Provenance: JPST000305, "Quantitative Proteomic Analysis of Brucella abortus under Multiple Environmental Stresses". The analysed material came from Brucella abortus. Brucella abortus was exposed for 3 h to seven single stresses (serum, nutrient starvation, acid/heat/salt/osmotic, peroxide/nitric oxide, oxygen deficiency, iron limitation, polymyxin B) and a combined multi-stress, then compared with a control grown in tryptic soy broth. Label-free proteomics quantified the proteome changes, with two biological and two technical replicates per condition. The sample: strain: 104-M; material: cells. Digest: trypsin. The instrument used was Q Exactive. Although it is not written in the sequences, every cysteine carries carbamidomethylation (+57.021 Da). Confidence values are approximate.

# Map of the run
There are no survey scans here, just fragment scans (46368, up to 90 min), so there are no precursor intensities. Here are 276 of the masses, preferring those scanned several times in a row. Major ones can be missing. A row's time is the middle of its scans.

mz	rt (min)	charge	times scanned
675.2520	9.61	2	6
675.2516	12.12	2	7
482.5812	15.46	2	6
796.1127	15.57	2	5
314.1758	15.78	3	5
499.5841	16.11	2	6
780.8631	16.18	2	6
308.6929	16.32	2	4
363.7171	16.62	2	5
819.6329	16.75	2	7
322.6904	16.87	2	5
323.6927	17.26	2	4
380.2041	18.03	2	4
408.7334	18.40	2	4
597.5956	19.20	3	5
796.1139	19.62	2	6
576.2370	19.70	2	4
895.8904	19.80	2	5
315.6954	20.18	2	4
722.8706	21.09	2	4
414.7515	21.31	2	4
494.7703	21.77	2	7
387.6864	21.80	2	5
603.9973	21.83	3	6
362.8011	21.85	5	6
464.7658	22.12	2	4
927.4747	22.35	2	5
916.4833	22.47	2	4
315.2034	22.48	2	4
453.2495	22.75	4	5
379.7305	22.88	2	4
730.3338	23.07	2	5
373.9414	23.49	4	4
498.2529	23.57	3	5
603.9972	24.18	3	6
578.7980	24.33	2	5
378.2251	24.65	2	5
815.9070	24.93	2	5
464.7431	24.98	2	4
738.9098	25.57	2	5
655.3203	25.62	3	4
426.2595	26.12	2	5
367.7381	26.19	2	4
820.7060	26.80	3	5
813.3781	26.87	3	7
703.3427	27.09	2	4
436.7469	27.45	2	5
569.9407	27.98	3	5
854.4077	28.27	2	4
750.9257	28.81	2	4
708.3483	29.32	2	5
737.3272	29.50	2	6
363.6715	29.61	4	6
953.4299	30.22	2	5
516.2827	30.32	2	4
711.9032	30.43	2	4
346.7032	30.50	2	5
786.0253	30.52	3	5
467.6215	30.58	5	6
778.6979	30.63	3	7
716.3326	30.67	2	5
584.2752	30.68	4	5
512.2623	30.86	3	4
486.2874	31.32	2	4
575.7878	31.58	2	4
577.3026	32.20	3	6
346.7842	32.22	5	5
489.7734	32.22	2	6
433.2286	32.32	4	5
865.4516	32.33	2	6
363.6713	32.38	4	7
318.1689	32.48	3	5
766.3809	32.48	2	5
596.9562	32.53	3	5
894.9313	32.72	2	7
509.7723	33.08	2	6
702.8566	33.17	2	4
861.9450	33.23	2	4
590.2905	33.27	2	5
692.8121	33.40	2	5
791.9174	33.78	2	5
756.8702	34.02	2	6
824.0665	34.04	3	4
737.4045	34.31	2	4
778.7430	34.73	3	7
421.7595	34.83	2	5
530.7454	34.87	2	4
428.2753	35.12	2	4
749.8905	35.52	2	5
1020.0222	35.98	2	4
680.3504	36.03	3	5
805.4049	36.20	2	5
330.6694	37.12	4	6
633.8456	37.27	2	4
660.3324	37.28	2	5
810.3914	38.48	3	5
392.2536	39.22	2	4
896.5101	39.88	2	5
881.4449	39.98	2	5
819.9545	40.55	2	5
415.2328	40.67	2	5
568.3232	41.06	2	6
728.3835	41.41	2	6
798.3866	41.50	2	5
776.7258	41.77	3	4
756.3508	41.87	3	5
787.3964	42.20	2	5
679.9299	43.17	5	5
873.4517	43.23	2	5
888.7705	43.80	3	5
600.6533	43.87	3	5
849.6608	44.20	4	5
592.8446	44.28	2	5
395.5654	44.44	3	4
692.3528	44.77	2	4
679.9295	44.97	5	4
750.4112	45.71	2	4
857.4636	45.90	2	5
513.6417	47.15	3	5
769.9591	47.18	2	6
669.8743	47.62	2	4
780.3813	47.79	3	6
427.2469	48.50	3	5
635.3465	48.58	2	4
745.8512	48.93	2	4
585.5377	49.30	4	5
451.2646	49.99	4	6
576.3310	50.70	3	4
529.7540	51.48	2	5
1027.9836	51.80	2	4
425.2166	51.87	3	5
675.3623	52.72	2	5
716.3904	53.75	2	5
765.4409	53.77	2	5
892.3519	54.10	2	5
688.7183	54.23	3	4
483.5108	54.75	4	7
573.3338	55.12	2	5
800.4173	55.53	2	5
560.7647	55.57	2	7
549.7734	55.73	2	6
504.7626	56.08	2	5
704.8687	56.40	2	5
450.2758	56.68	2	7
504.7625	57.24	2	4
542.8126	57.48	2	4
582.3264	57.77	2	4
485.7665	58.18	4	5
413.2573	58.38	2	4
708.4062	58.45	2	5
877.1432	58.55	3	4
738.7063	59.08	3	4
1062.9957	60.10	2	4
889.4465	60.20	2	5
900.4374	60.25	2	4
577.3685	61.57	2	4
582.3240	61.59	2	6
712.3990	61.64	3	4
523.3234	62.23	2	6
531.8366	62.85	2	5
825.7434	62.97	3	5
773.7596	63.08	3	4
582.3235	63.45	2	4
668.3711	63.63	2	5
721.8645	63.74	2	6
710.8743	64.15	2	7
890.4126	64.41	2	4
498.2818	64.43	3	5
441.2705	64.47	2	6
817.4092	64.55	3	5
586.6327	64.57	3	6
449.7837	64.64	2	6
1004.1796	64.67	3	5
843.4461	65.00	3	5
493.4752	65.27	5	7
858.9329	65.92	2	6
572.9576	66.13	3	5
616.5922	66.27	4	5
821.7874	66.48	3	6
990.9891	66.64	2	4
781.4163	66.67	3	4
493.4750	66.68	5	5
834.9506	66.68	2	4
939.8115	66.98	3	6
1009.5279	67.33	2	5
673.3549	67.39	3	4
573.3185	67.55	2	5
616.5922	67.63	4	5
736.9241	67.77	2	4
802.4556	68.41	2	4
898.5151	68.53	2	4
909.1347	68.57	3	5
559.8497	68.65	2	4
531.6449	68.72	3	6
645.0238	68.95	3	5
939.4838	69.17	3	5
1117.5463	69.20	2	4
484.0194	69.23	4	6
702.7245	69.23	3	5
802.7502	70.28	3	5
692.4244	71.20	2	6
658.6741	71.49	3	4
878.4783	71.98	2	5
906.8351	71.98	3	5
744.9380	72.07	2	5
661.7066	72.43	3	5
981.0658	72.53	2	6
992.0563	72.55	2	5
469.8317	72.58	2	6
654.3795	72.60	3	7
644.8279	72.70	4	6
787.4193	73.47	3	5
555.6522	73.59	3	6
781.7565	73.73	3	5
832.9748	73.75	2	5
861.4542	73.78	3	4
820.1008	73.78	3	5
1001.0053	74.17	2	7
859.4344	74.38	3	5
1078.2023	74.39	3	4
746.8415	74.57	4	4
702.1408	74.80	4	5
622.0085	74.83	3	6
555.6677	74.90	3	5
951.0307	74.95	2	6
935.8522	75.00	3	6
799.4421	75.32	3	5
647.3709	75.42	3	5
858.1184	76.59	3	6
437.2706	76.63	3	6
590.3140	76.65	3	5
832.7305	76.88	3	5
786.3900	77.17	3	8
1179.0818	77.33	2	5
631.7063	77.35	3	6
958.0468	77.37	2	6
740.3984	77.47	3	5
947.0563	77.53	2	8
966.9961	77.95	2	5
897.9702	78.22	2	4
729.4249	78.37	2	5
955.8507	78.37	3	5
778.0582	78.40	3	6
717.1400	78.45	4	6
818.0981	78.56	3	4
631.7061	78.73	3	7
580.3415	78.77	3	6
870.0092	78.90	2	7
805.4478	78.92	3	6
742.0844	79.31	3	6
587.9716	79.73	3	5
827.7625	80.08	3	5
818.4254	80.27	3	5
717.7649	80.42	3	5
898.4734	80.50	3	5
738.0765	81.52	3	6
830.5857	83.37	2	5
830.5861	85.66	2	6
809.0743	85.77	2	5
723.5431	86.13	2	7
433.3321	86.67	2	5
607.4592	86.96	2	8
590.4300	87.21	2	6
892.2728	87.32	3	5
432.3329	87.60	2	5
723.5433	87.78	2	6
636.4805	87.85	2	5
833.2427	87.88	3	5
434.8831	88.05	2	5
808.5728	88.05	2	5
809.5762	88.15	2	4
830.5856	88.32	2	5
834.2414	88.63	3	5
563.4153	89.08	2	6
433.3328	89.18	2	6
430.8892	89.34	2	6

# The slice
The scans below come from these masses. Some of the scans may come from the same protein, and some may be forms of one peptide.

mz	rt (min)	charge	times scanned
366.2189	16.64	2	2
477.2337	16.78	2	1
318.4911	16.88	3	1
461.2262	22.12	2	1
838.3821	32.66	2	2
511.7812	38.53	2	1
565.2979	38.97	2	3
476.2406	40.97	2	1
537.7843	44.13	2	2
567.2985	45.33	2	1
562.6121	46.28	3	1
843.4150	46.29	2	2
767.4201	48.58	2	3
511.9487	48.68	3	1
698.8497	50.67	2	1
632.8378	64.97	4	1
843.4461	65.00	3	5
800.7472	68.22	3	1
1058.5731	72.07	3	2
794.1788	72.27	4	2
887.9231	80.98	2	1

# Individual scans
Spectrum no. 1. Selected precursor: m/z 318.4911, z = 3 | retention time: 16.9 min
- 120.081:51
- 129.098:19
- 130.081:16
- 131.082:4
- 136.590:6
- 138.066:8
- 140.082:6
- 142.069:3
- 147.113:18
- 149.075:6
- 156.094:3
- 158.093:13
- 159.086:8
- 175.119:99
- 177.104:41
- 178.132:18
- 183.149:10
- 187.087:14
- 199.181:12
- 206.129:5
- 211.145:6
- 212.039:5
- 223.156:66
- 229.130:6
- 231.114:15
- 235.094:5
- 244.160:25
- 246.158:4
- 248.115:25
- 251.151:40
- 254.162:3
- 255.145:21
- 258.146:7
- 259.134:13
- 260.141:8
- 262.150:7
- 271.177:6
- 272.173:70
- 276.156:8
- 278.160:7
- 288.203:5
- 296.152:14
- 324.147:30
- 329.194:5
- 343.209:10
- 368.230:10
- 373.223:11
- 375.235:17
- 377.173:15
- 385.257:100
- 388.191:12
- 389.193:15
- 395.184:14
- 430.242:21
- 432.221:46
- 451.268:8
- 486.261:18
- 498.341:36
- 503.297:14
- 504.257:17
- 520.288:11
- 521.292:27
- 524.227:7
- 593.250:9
Labelled peaks:
y1 +R 175.119
y2 +P 272.173
y2 2+ 136.590
y3 +A 343.209
y4 +S 430.242
b2 +HW 324.147
b3 +A 395.184
b4 +E 524.227
y1-NH3 158.093
y2-H2O 254.162
y2-NH3 255.145
b3-H2O 377.173
b5-H2O 593.250
a2 296.152
Best match: HWAESAPR, confident, 99%
From: Glucose-6-phosphate isomerase (pgi, Q57F73)

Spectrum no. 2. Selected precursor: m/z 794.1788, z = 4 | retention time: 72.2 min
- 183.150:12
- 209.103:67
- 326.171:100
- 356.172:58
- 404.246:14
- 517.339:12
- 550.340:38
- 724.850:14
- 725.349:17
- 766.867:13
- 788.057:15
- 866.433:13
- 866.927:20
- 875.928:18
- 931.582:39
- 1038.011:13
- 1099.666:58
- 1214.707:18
Labelled peaks:
y4 404.246
y5 +I 517.339
y9 931.582
y11 +PA 1099.666
y11 2+ 550.340
y12 +D 1214.707
b2 +AH 209.103
b3 +F 356.172
b14 2+ 724.850
b20 2+ 1038.011
b15-NH3 2+ 766.867
b17-H2O 2+ 866.433
b17-NH3 2+ 866.927
int(PLD) 326.171
b14 2+ M+1 725.349
Best match: AHFVSNIDGAHIADTLSPLDPASTLIIVASK, probable, 90%
From: Glucose-6-phosphate isomerase (pgi, Q57F73)

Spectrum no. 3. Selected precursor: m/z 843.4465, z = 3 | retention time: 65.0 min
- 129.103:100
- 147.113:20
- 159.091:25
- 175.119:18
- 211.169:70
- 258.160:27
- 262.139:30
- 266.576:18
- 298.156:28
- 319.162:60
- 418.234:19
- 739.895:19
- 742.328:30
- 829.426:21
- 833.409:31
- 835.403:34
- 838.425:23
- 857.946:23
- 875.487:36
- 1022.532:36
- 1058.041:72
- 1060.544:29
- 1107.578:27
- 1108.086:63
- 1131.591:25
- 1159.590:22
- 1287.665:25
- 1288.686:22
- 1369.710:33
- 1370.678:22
Labelled peaks:
y1 +K 147.113
y2 +D 262.139
y9 875.487
y10 +F 1022.532
y11 +H 1159.590
y13 +GA 1287.665
y17 2+ 829.426
y18 2+ +G 857.946
y22 2+ 1058.041
y23 2+ +V 1107.578
b14 1369.710
y1-H2O 129.103
b2-NH3 298.156
imm W 159.091
y23 2+ M+1 1108.086
Best match: KWVADTLGEAAVGAHFAAVSTALDK, probable, 90%
From: Glucose-6-phosphate isomerase (pgi, Q57F73)

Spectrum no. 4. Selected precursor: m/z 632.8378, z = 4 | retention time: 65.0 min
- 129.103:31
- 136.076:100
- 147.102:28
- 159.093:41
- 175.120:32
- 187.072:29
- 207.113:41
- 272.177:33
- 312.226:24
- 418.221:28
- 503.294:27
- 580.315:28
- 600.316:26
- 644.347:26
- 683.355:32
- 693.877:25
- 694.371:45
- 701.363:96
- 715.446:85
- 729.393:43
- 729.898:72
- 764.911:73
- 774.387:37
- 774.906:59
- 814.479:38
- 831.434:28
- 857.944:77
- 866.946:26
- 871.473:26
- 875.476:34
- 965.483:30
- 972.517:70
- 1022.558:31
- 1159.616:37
Labelled peaks:
y9 875.476
y10 +F 1022.558
y11 +H 1159.616
y11 2+ 580.315
y13 2+ +GA 644.347
y14 2+ +V 693.877
y15 2+ +A 729.393
y16 2+ +A 764.911
y18 2+ +GE 857.944
b5 600.316
b6 +T 701.363
b8 +LG 871.473
y1-H2O 129.103
b6-H2O 683.355
int(AD) 187.072
imm W 159.093
y15 2+ M+1 729.898
Best match: KWVADTLGEAAVGAHFAAVSTALDK, probable, 90%
From: Glucose-6-phosphate isomerase (pgi, Q57F73)

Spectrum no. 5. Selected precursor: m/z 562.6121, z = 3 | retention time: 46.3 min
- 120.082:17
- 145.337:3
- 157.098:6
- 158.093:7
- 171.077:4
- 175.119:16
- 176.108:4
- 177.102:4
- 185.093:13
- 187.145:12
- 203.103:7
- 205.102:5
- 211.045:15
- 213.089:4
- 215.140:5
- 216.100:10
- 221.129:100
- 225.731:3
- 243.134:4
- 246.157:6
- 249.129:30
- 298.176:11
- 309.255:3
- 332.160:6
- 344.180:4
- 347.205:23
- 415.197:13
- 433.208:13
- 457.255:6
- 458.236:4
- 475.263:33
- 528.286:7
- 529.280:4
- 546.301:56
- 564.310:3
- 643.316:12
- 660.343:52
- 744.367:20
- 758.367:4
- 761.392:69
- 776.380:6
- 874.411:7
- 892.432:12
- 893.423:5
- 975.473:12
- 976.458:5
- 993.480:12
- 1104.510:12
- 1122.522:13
Labelled peaks:
y1 +R 175.119
y2 +A 246.157
y3 +T 347.205
y4 +Q 475.263
y5 +A 546.301
y6 +N 660.343
y7 +T 761.392
y8 +M 892.432
y9 +T 993.480
y10 +E 1122.522
y1-NH3 158.093
y4-H2O 457.255
y4-NH3 458.236
y5-H2O 528.286
y5-NH3 529.280
y6-NH3 643.316
y7-NH3 744.367
y9-H2O 975.473
y9-NH3 976.458
y10-H2O 1104.510
b3-H2O 332.160
b4-H2O 433.208
b7-H2O 776.380
a2 221.129
int(TT-H2O) 185.093
int(TI-CO) 187.145
int(TT) 203.103
int(TI) 215.140
int(TN) 216.100
int(IE) 243.134
int(TIE) 344.180
int(TNAQ) 415.197
imm F 120.082
Best match: TFTTIETMTNAQTAR, confident, 99%
From: Glucose-6-phosphate isomerase (pgi, Q57F73)

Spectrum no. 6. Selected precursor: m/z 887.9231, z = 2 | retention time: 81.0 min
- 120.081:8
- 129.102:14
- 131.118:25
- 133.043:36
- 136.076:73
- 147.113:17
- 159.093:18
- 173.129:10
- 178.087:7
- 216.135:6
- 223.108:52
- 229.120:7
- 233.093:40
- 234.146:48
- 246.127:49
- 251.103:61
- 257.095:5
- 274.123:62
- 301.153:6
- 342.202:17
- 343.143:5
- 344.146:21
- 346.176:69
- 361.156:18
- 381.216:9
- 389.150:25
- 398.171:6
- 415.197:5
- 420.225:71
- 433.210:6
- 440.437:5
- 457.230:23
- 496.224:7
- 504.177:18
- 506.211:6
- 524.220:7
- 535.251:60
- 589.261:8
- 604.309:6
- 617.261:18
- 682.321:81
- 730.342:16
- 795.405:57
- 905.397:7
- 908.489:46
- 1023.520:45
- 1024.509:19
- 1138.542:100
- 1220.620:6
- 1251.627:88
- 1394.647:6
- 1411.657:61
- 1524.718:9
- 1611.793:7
Labelled peaks:
y1 +K 147.113
y2 +S 234.146
y3 +W 420.225
y4 +D 535.251
y5 +F 682.321
y6 +L 795.405
y7 +L 908.489
y8 +D 1023.520
y9 +D 1138.542
y10 +L 1251.627
y11 +C 1411.657
b2 +YS 251.103
b4 +LC 524.220
y1-H2O 129.102
y2-H2O 216.135
b2-H2O 233.093
b3-H2O 346.176
b4-H2O 506.211
a2 223.108
a4 496.224
int(LD) 229.120
int(LC-CO) 246.127
int(LC) 274.123
int(DLL) 342.202
int(SLC-H2O) 343.143
int(LDD) 344.146
int(SLC) 361.156
int(CLD) 389.150
int(LDDL) 457.230
int(CLDD) 504.177
imm F 120.081
imm C(cam) 133.043
imm Y 136.076
imm W 159.093
Best match: YSLCLDDLLFDWSK, confident, 99%
From: Glucose-6-phosphate isomerase (pgi, Q57F73)

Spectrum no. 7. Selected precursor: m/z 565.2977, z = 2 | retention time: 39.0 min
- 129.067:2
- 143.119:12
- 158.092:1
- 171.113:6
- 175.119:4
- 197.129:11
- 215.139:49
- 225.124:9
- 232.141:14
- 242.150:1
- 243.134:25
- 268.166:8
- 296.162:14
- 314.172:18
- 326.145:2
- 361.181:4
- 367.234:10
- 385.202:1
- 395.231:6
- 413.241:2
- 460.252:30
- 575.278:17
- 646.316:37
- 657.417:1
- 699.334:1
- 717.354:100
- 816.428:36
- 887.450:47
Labelled peaks:
y1 +R 175.119
y2 +G 232.141
y3 +E 361.181
y4 +V 460.252
y5 +D 575.278
y6 +A 646.316
y7 +A 717.354
y8 +V 816.428
b2 +EL 243.134
b3 +A 314.172
b4 +V 413.241
y1-NH3 158.092
b2-H2O 225.124
b3-H2O 296.162
b4-H2O 395.231
a2 215.139
int(AV-CO) 143.119
int(AV) 171.113
int(AVA) 242.150
Best match: ELAVAADVEGR, confident, 99%
From: Glucose-6-phosphate isomerase (pgi, Q57F73)

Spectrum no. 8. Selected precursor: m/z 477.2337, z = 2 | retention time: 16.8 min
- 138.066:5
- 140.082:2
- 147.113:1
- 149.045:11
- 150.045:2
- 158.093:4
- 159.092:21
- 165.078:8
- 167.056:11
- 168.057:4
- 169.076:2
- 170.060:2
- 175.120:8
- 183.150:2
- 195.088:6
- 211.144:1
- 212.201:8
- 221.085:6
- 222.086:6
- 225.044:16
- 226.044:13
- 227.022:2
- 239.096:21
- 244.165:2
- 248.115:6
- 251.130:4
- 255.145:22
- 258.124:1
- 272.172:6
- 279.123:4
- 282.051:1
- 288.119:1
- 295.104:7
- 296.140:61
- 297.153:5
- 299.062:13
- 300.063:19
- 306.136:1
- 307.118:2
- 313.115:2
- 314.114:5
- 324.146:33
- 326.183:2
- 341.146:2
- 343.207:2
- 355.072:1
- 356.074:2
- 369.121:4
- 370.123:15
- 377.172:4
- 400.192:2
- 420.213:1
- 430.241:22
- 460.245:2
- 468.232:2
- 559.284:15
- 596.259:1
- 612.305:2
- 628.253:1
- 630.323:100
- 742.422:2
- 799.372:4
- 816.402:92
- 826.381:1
The same neutral mass as scan 1, in a different charge state and at about the same time. The peaks in common include that scan's b2, y1, y2, y3 and y4.
Labelled peaks:
y1 +R 175.120
y2 +P 272.172
y3 +A 343.207
y4 +S 430.241
y5 +E 559.284
y6 +A 630.323
y7 +W 816.402
b2 +HW 324.146
b5 2+ +AES 306.136
y1-NH3 158.093
y2-NH3 255.145
y3-NH3 326.183
y6-H2O 612.305
y7-NH3 799.372
y7-NH3 2+ 400.192
b3-H2O 377.172
prec-H2O 2+ 468.232
int(WA) 258.124
int(AES) 288.119
imm W 159.092
Best match: HWAESAPR, confident, 99%
From: Glucose-6-phosphate isomerase (pgi, Q57F73)

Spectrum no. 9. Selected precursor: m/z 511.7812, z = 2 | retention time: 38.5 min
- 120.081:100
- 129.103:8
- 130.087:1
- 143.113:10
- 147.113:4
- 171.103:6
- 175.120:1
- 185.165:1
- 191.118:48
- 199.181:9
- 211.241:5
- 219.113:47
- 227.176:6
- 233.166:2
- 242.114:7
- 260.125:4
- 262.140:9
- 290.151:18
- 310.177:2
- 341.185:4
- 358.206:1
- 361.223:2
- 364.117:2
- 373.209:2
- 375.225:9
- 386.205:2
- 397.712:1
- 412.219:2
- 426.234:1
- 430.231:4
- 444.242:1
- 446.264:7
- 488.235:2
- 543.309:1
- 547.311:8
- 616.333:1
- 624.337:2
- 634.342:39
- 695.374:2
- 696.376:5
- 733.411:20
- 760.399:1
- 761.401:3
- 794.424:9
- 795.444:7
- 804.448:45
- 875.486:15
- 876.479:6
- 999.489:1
Relative to scan 3, this peptide measures about 1505.77 Da lighter. Recurring here: that scan's y1, y2 and y9.
Labelled peaks:
y1 +K 147.113
y2 +D 262.140
y3 +L 375.225
y4 +A 446.264
y5 +T 547.311
y6 +S 634.342
y7 +V 733.411
y8 +A 804.448
y9 +A 875.486
b2 +FA 219.113
b3 +A 290.151
y1-H2O 129.103
y1-NH3 130.087
y6-H2O 616.333
y7-H2O 2+ 358.206
a2 191.118
int(STA-H2O) 242.114
int(STA) 260.125
int(STAL) 373.209
imm F 120.081
Best match: FAAVSTALDK, confident, 99%
From: Glucose-6-phosphate isomerase (pgi, Q57F73)

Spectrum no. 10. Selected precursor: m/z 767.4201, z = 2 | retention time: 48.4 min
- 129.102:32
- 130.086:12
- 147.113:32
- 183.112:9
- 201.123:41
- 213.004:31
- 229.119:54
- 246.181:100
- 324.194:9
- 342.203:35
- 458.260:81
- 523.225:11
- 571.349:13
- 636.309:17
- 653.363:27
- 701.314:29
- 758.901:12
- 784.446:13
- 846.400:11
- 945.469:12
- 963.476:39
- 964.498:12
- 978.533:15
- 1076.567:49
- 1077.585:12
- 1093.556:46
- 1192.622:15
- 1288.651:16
Labelled peaks:
y1 +K 147.113
y2 +V 246.181
y4 +PD 458.260
y5 +L 571.349
y7 +NV 784.446
y9 +GH 978.533
y10 +D 1093.556
y11 +V 1192.622
y12 2+ +L 653.363
b2 +EV 229.119
b3 +L 342.203
b9 963.476
b10 +L 1076.567
b12 +PD 1288.651
y1-H2O 129.102
y1-NH3 130.086
b3-H2O 324.194
b8-H2O 846.400
b9-H2O 945.469
b12-NH3 2+ 636.309
a2 201.123
prec-NH3 2+ 758.901
Best match: EVLVDGHNVLPDVK, confident, 99%
From: Glucose-6-phosphate isomerase (pgi, Q57F73)

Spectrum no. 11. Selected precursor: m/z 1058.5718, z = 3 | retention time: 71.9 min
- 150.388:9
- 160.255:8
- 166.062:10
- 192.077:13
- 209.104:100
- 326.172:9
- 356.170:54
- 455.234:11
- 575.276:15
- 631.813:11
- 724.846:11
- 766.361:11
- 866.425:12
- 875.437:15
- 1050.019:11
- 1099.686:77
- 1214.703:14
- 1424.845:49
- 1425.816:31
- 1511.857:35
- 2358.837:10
The same neutral mass as scan 2, at another charge and at about the same time. Recurring here: that scan's b2, b3, b14 2+, y11 and y12.
Labelled peaks:
y11 1099.686
y12 +D 1214.703
y14 +PL 1424.845
y15 +S 1511.857
b2 +AH 209.104
b3 +F 356.170
b4 +V 455.234
b11 2+ 575.276
b12 2+ +I 631.813
b14 2+ +AD 724.846
b17 2+ +TLS 875.437
b8-H2O 866.425
b15-H2O 2+ 766.361
int(PLD) 326.172
Best match: AHFVSNIDGAHIADTLSPLDPASTLIIVASK, probable, 90%
From: Glucose-6-phosphate isomerase (pgi, Q57F73)

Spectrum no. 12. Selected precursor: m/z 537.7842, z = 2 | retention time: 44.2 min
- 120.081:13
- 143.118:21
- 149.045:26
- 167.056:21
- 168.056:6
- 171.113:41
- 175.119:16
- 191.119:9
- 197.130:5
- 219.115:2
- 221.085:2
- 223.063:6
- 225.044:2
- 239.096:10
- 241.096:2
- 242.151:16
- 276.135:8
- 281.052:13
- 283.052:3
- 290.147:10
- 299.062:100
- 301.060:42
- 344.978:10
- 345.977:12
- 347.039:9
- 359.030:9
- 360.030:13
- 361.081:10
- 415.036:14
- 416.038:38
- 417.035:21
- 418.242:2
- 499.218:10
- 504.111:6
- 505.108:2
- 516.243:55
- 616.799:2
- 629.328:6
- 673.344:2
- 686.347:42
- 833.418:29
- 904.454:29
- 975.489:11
Labelled peaks:
y1 +R 175.119
y2 +D 290.147
y4 +PE 516.243
y5 +I 629.328
y6 +G 686.347
y7 +F 833.418
y8 +A 904.454
y9 +A 975.489
b2 +VA 171.113
b3 +A 242.151
y4-NH3 499.218
a2 143.118
int(AF-CO) 191.119
int(AF) 219.115
int(AFG) 276.135
imm F 120.081
Best match: VAAFGIPEDR, confident, 99%
From: Glucose-6-phosphate isomerase (pgi, Q57F73)

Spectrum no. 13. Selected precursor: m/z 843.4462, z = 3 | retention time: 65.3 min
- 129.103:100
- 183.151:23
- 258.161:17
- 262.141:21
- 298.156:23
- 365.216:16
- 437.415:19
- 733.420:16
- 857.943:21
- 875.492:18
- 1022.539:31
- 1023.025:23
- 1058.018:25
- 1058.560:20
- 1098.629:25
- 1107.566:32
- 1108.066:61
The same precursor as scan 3 and at about the same time. The peaks in common include scan 3's y2, y9, y10, y18 2+ and y23 2+.
Labelled peaks:
y2 +DK 262.141
y7 733.420
y9 +AA 875.492
y10 +F 1022.539
y18 2+ 857.943
y23 2+ 1107.566
y1-H2O 129.103
b2-NH3 298.156
y23 2+ M+1 1108.066
Best match: KWVADTLGEAAVGAHFAAVSTALDK, probable, 90%
From: Glucose-6-phosphate isomerase (pgi, Q57F73)

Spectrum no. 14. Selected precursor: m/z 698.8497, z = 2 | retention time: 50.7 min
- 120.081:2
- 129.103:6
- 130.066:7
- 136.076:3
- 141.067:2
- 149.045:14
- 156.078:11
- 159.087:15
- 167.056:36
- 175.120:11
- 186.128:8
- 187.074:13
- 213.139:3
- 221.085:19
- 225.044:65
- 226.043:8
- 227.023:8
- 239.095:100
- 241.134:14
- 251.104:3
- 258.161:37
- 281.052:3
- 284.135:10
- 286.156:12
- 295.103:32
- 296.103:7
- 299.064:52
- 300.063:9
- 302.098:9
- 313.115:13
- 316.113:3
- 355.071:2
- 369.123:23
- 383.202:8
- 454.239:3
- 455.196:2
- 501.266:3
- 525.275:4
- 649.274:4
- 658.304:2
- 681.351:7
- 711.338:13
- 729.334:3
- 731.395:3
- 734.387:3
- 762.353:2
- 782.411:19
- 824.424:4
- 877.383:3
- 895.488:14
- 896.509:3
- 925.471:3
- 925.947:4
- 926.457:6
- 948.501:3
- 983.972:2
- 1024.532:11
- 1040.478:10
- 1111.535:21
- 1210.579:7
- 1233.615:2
Labelled peaks:
y1 +H 156.078
y3 +GA 284.135
y4 +V 383.202
y5 +A 454.239
y6 +A 525.275
y8 +GE 711.338
y9 +L 824.424
y10 +T 925.471
y12 +AD 1111.535
b2 +WV 286.156
a2 258.161
Best match: WVADTLGEAAVGAH, confident, 99%
From: Glucose-6-phosphate isomerase (pgi, Q57F73)

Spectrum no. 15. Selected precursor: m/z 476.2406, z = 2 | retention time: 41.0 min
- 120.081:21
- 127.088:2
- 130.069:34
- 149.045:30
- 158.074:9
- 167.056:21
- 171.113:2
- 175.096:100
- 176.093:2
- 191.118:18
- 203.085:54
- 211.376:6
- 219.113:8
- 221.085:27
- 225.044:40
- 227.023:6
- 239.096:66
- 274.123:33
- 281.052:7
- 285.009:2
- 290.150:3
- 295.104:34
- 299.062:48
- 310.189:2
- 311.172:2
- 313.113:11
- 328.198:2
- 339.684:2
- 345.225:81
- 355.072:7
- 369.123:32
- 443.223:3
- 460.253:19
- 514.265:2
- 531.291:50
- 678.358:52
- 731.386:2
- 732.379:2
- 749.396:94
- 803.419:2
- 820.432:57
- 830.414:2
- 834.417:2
Labelled peaks:
y3 +GIR 345.225
y4 +D 460.253
y5 +A 531.291
y6 +F 678.358
y6 2+ 339.684
y7 +A 749.396
y8 +A 820.432
b2 +MA 203.085
b3 +A 274.123
y3-NH3 328.198
y4-NH3 443.223
y5-NH3 514.265
y7-H2O 731.386
int(GI) 171.113
int(AF-CO) 191.118
int(AF) 219.113
int(AAF) 290.150
imm F 120.081
Best match: MAAFADGIR, confident, 99%
From: Glucose-6-phosphate isomerase (pgi, Q57F73)

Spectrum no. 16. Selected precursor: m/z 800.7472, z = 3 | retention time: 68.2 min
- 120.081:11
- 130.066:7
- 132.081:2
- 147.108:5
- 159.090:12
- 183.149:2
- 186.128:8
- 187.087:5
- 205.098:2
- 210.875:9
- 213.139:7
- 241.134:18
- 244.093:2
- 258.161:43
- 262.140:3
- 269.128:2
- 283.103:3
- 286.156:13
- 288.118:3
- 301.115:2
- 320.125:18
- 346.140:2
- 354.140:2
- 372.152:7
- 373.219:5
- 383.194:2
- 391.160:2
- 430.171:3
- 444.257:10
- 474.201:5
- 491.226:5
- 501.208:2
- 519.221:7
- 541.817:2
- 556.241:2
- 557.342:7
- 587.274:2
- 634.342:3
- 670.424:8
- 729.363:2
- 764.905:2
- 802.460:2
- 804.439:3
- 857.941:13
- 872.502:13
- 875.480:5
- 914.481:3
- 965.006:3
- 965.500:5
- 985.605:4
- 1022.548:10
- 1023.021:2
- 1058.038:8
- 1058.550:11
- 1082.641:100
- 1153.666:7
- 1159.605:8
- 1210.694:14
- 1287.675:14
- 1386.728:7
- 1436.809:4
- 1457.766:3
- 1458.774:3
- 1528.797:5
Against scan 13, the neutral mass is about 128.10 Da lighter. The peaks in common include scan 13's y2, y9, y10 and y18 2+.
Labelled peaks:
y2 +DK 262.140
y6 634.342
y8 +AV 804.439
y9 +A 875.480
y10 +F 1022.548
y11 +H 1159.605
y13 +GA 1287.675
y14 +V 1386.728
y15 +A 1457.766
y16 +A 1528.797
y16 2+ 764.905
y18 2+ +GE 857.941
y19 2+ +L 914.481
y20 2+ +T 965.006
y22 2+ +AD 1058.038
b2 +WV 286.156
a2 258.161
int(ADT) 288.118
imm F 120.081
imm W 159.090
y20 2+ M+1 965.500
y15 M+1 1458.774
Best match: WVADTLGEAAVGAHFAAVSTALDK, confident, 99%
From: Glucose-6-phosphate isomerase (pgi, Q57F73)

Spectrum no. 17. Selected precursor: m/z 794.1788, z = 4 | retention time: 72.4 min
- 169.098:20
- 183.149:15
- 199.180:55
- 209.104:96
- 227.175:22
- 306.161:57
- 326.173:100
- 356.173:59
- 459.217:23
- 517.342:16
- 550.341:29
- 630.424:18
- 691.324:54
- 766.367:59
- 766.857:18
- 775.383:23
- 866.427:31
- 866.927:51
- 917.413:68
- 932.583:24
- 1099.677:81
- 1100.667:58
Same precursor as scan 2 and at about the same time. Shared peaks include scan 2's b2, b3, y5, y11 and y11 2+.
Labelled peaks:
y5 517.342
y6 +I 630.424
y11 1099.677
y11 2+ 550.341
b2 +AH 209.104
b3 +F 356.173
b15 2+ 775.383
b8-H2O 866.427
b15-H2O 2+ 766.367
b15-NH3 2+ 766.857
b17-NH3 2+ 866.927
int(PA) 169.098
int(LI-CO) 199.180
int(LI) 227.175
int(PLD) 326.173
Best match: AHFVSNIDGAHIADTLSPLDPASTLIIVASK, possible, 60%
From: Glucose-6-phosphate isomerase (pgi, Q57F73), if the peptide is right

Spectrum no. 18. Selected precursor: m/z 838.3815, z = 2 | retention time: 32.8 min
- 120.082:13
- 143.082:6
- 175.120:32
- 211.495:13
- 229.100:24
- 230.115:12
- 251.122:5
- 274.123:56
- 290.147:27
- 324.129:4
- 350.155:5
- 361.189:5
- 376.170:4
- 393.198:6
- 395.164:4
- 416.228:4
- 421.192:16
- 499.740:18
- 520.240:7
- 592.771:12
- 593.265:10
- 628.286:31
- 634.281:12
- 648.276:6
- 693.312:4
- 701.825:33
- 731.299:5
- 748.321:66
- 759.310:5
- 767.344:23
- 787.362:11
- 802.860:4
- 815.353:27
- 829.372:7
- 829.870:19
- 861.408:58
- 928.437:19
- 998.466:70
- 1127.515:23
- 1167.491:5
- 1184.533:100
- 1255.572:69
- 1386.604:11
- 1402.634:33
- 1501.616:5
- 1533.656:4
Labelled peaks:
y1 +R 175.120
y2 +D 290.147
y4 +TE 520.240
y5 +N 634.281
y6 +N 748.321
y7 +I 861.408
y8 +H 998.466
y8 2+ 499.740
y9 +E 1127.515
y10 +G 1184.533
y10 2+ 592.771
y11 +A 1255.572
y11 2+ 628.286
y12 +F 1402.634
y12 2+ 701.825
y13 2+ +M 767.344
y14 2+ +A 802.860
b2 +AA 143.082
b3 +M 274.123
b4 +F 421.192
b8 815.353
b9 +I 928.437
b13 1386.604
y6-NH3 731.299
y12-NH3 2+ 693.312
a4 393.198
a8 787.362
prec-H2O 2+ 829.372
prec-NH3 2+ 829.870
int(GEH) 324.129
int(AMF) 350.155
imm F 120.082
Best match: AAMFAGEHINNTEDR, confident, 99%
From: Glucose-6-phosphate isomerase (pgi, Q57F73)

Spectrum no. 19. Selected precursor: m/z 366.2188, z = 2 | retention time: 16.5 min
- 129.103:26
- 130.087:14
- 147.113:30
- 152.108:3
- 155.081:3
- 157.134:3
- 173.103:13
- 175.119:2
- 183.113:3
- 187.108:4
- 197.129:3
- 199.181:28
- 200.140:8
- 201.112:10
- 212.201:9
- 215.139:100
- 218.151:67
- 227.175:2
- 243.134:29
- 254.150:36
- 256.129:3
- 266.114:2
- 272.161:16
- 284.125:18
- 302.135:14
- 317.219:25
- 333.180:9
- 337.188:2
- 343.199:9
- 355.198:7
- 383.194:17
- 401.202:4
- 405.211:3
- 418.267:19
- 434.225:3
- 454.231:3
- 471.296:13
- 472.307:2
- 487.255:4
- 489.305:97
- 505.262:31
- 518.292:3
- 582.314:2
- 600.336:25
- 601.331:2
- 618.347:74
Labelled peaks:
y1 +K 147.113
y2 +A 218.151
y3 +V 317.219
y4 +T 418.267
y5 +A 489.305
y6 +E 618.347
b2 +LE 243.134
y1-H2O 129.103
y1-NH3 130.087
y2-H2O 200.140
y5-H2O 471.296
y6-H2O 600.336
a2 215.139
int(ATV-H2O) 254.150
int(ATV) 272.161
int(EAT-H2O) 284.125
int(EAT) 302.135
int(ATVA) 343.199
int(EATV) 401.202
Best match: LEATVAK, confident, 99%
From: Glucose-6-phosphate isomerase (pgi, Q57F73)

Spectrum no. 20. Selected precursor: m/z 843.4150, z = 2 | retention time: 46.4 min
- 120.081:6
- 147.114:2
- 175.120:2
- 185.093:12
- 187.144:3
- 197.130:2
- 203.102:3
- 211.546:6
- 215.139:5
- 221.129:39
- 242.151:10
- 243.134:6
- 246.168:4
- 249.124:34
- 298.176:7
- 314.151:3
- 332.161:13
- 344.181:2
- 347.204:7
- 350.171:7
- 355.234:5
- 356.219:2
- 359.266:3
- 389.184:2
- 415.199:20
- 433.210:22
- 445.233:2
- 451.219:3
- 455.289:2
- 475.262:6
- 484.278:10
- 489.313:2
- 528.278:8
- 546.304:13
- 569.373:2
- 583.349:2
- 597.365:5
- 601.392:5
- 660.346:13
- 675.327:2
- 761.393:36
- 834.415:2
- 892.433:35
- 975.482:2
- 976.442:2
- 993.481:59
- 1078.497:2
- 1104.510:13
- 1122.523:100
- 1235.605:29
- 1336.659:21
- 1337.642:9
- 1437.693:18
Same neutral mass as scan 5, at another charge and at about the same time. Recurring here: that scan's y3, y4, y5, y6, y7, y8, y9 and y10.
Labelled peaks:
y1 +R 175.120
y3 +TA 347.204
y4 +Q 475.262
y5 +A 546.304
y6 +N 660.346
y7 +T 761.393
y8 +M 892.433
y9 +T 993.481
y10 +E 1122.523
y11 +I 1235.605
y12 +T 1336.659
y13 +T 1437.693
b2 +TF 249.124
b3 +T 350.171
b4 +T 451.219
y9-H2O 975.482
y10-H2O 1104.510
b3-H2O 332.161
b4-H2O 433.210
a2 221.129
prec-H2O 2+ 834.415
int(TT-H2O) 185.093
int(TI-CO) 187.144
int(TI-H2O) 197.130
int(TT) 203.102
int(TI) 215.139
int(IE) 243.134
int(TIE) 344.181
int(TTIE) 445.233
imm F 120.081
Best match: TFTTIETMTNAQTAR, confident, 99%
From: Glucose-6-phosphate isomerase (pgi, Q57F73)

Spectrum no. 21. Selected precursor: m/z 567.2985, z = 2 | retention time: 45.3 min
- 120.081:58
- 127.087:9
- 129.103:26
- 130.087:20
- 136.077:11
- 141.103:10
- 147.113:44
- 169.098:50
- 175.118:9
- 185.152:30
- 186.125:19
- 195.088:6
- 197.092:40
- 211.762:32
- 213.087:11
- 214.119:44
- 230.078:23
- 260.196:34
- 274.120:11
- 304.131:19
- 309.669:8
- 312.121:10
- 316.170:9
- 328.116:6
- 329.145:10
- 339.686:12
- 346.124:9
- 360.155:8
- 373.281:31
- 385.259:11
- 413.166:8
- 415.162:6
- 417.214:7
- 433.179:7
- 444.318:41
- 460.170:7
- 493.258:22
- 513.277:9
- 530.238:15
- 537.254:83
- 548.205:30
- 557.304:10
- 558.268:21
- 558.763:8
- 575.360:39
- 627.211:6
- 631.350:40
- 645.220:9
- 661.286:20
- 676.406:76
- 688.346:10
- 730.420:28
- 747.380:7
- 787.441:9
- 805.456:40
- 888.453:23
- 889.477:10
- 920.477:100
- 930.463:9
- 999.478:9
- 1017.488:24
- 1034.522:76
Labelled peaks:
y1 +K 147.113
y2 +L 260.196
y3 +L 373.281
y4 +A 444.318
y5 +M 575.360
y6 +T 676.406
y7 +E 805.456
y8 +D 920.477
y9 +N 1034.522
b2 +VN 214.119
b3 +D 329.145
y1-H2O 129.103
y1-NH3 130.087
y7-H2O 787.441
y9-NH3 1017.488
b2-NH3 197.092
b3-NH3 312.121
a2 186.125
int(ND) 230.078
int(TMA) 304.131
int(MAL) 316.170
int(DET-H2O) 328.116
int(DET) 346.124
int(ETMA) 433.179
int(NDET) 460.170
Best match: VNDETMALLK, confident, 99%
From: Glucose-6-phosphate isomerase (pgi, Q57F73)

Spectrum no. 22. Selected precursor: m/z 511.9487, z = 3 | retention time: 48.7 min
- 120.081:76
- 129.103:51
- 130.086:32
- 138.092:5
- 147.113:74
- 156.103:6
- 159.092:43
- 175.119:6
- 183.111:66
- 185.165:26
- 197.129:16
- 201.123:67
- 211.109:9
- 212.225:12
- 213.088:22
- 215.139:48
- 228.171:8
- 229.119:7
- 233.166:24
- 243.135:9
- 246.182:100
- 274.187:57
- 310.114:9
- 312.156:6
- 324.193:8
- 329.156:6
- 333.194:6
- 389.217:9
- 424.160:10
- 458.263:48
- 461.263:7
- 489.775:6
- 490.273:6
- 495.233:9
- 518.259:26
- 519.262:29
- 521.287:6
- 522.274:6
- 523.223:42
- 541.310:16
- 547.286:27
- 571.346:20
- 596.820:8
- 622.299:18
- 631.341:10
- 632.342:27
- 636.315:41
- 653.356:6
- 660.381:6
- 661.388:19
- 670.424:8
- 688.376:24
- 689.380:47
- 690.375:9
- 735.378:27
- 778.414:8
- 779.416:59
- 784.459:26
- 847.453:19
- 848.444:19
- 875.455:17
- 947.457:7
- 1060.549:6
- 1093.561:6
The same neutral mass as scan 10, at another charge and at about the same time. Shared peaks include that scan's b2, y1, y2, y4, y5, y7, y10 and y12 2+.
Labelled peaks:
y1 +K 147.113
y2 +V 246.182
y4 +PD 458.263
y5 +L 571.346
y7 +NV 784.459
y8 2+ +H 461.263
y9 2+ +G 489.775
y10 +D 1093.561
y10 2+ 547.286
y11 2+ +V 596.820
y12 2+ +L 653.356
b2 +EV 229.119
y1-H2O 129.103
y1-NH3 130.086
y2-H2O 228.171
b2-H2O 211.109
b3-H2O 324.193
b12-NH3 2+ 636.315
a2 201.123
int(DGH) 310.114
int(PDV) 312.156
int(DGHN) 424.160
y9 2+ M+1 490.273
Best match: EVLVDGHNVLPDVK, confident, 99%
From: Glucose-6-phosphate isomerase (pgi, Q57F73)
Another precursor seems to contribute: EIFIEDVR (2+), giving y1 175.119, b2 243.135, y2 274.187, y3 389.217, y4 518.259, y5 631.341, y6 778.414

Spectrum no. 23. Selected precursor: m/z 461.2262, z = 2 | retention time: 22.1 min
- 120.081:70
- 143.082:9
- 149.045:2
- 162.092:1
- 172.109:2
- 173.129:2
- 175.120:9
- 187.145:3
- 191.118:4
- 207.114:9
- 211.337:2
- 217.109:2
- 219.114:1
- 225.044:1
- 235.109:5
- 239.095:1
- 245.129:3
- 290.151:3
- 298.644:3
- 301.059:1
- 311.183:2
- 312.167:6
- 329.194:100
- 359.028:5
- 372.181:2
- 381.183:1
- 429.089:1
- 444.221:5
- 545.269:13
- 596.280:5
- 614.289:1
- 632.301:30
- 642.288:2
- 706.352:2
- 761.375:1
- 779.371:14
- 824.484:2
Labelled peaks:
y1 +R 175.120
y3 +PG 329.194
y4 +D 444.221
y5 +T 545.269
y6 +S 632.301
y7 +F 779.371
b2 +AA 143.082
b3 +F 290.151
y3-H2O 311.183
y3-NH3 312.167
y6-H2O 614.289
y7-H2O 2+ 381.183
int(AF-CO) 191.118
int(FS-CO) 207.114
int(AF) 219.114
int(FS) 235.109
imm F 120.081
Best match: AAFSTDPGR, confident, 99%
From: Glucose-6-phosphate isomerase (pgi, Q57F73)

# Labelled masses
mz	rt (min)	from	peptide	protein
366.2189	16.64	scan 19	LEATVAK	pgi
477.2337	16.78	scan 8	HWAESAPR	pgi
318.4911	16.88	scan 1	HWAESAPR	pgi
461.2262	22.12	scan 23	AAFSTDPGR	pgi
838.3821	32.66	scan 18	AAMFAGEHINNTEDR	pgi
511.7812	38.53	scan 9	FAAVSTALDK	pgi
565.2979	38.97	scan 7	ELAVAADVEGR	pgi
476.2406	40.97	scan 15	MAAFADGIR	pgi
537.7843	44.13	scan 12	VAAFGIPEDR	pgi
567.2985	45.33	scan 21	VNDETMALLK	pgi
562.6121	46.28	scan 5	TFTTIETMTNAQTAR	pgi
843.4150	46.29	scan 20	TFTTIETMTNAQTAR	pgi
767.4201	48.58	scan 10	EVLVDGHNVLPDVK	pgi
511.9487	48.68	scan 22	EVLVDGHNVLPDVK	pgi
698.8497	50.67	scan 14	WVADTLGEAAVGAH	pgi
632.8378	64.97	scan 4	KWVADTLGEAAVGAHFAAVSTALDK	pgi
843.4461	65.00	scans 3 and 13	KWVADTLGEAAVGAHFAAVSTALDK	pgi
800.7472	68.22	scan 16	WVADTLGEAAVGAHFAAVSTALDK	pgi
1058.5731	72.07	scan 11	AHFVSNIDGAHIADTLSPLDPASTLIIVASK	pgi
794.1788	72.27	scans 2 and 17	AHFVSNIDGAHIADTLSPLDPASTLIIVASK	pgi
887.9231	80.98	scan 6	YSLCLDDLLFDWSK	pgi

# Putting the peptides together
- Scans 1, 2, 3, 4, 5, 6, 7, 8, 9, 10, 11, 12, 13, 14, 15, 16, 18, 19, 20, 21, 22 and 23: 16 peptides of Glucose-6-phosphate isomerase (pgi, Q57F73). These scans cover residues 8-14, 18-25, 29-37, 41-54, 57-77, 79-93, 107-120, 126-134 and 177-257 of its 549 residues. Scan 17 may belong here too.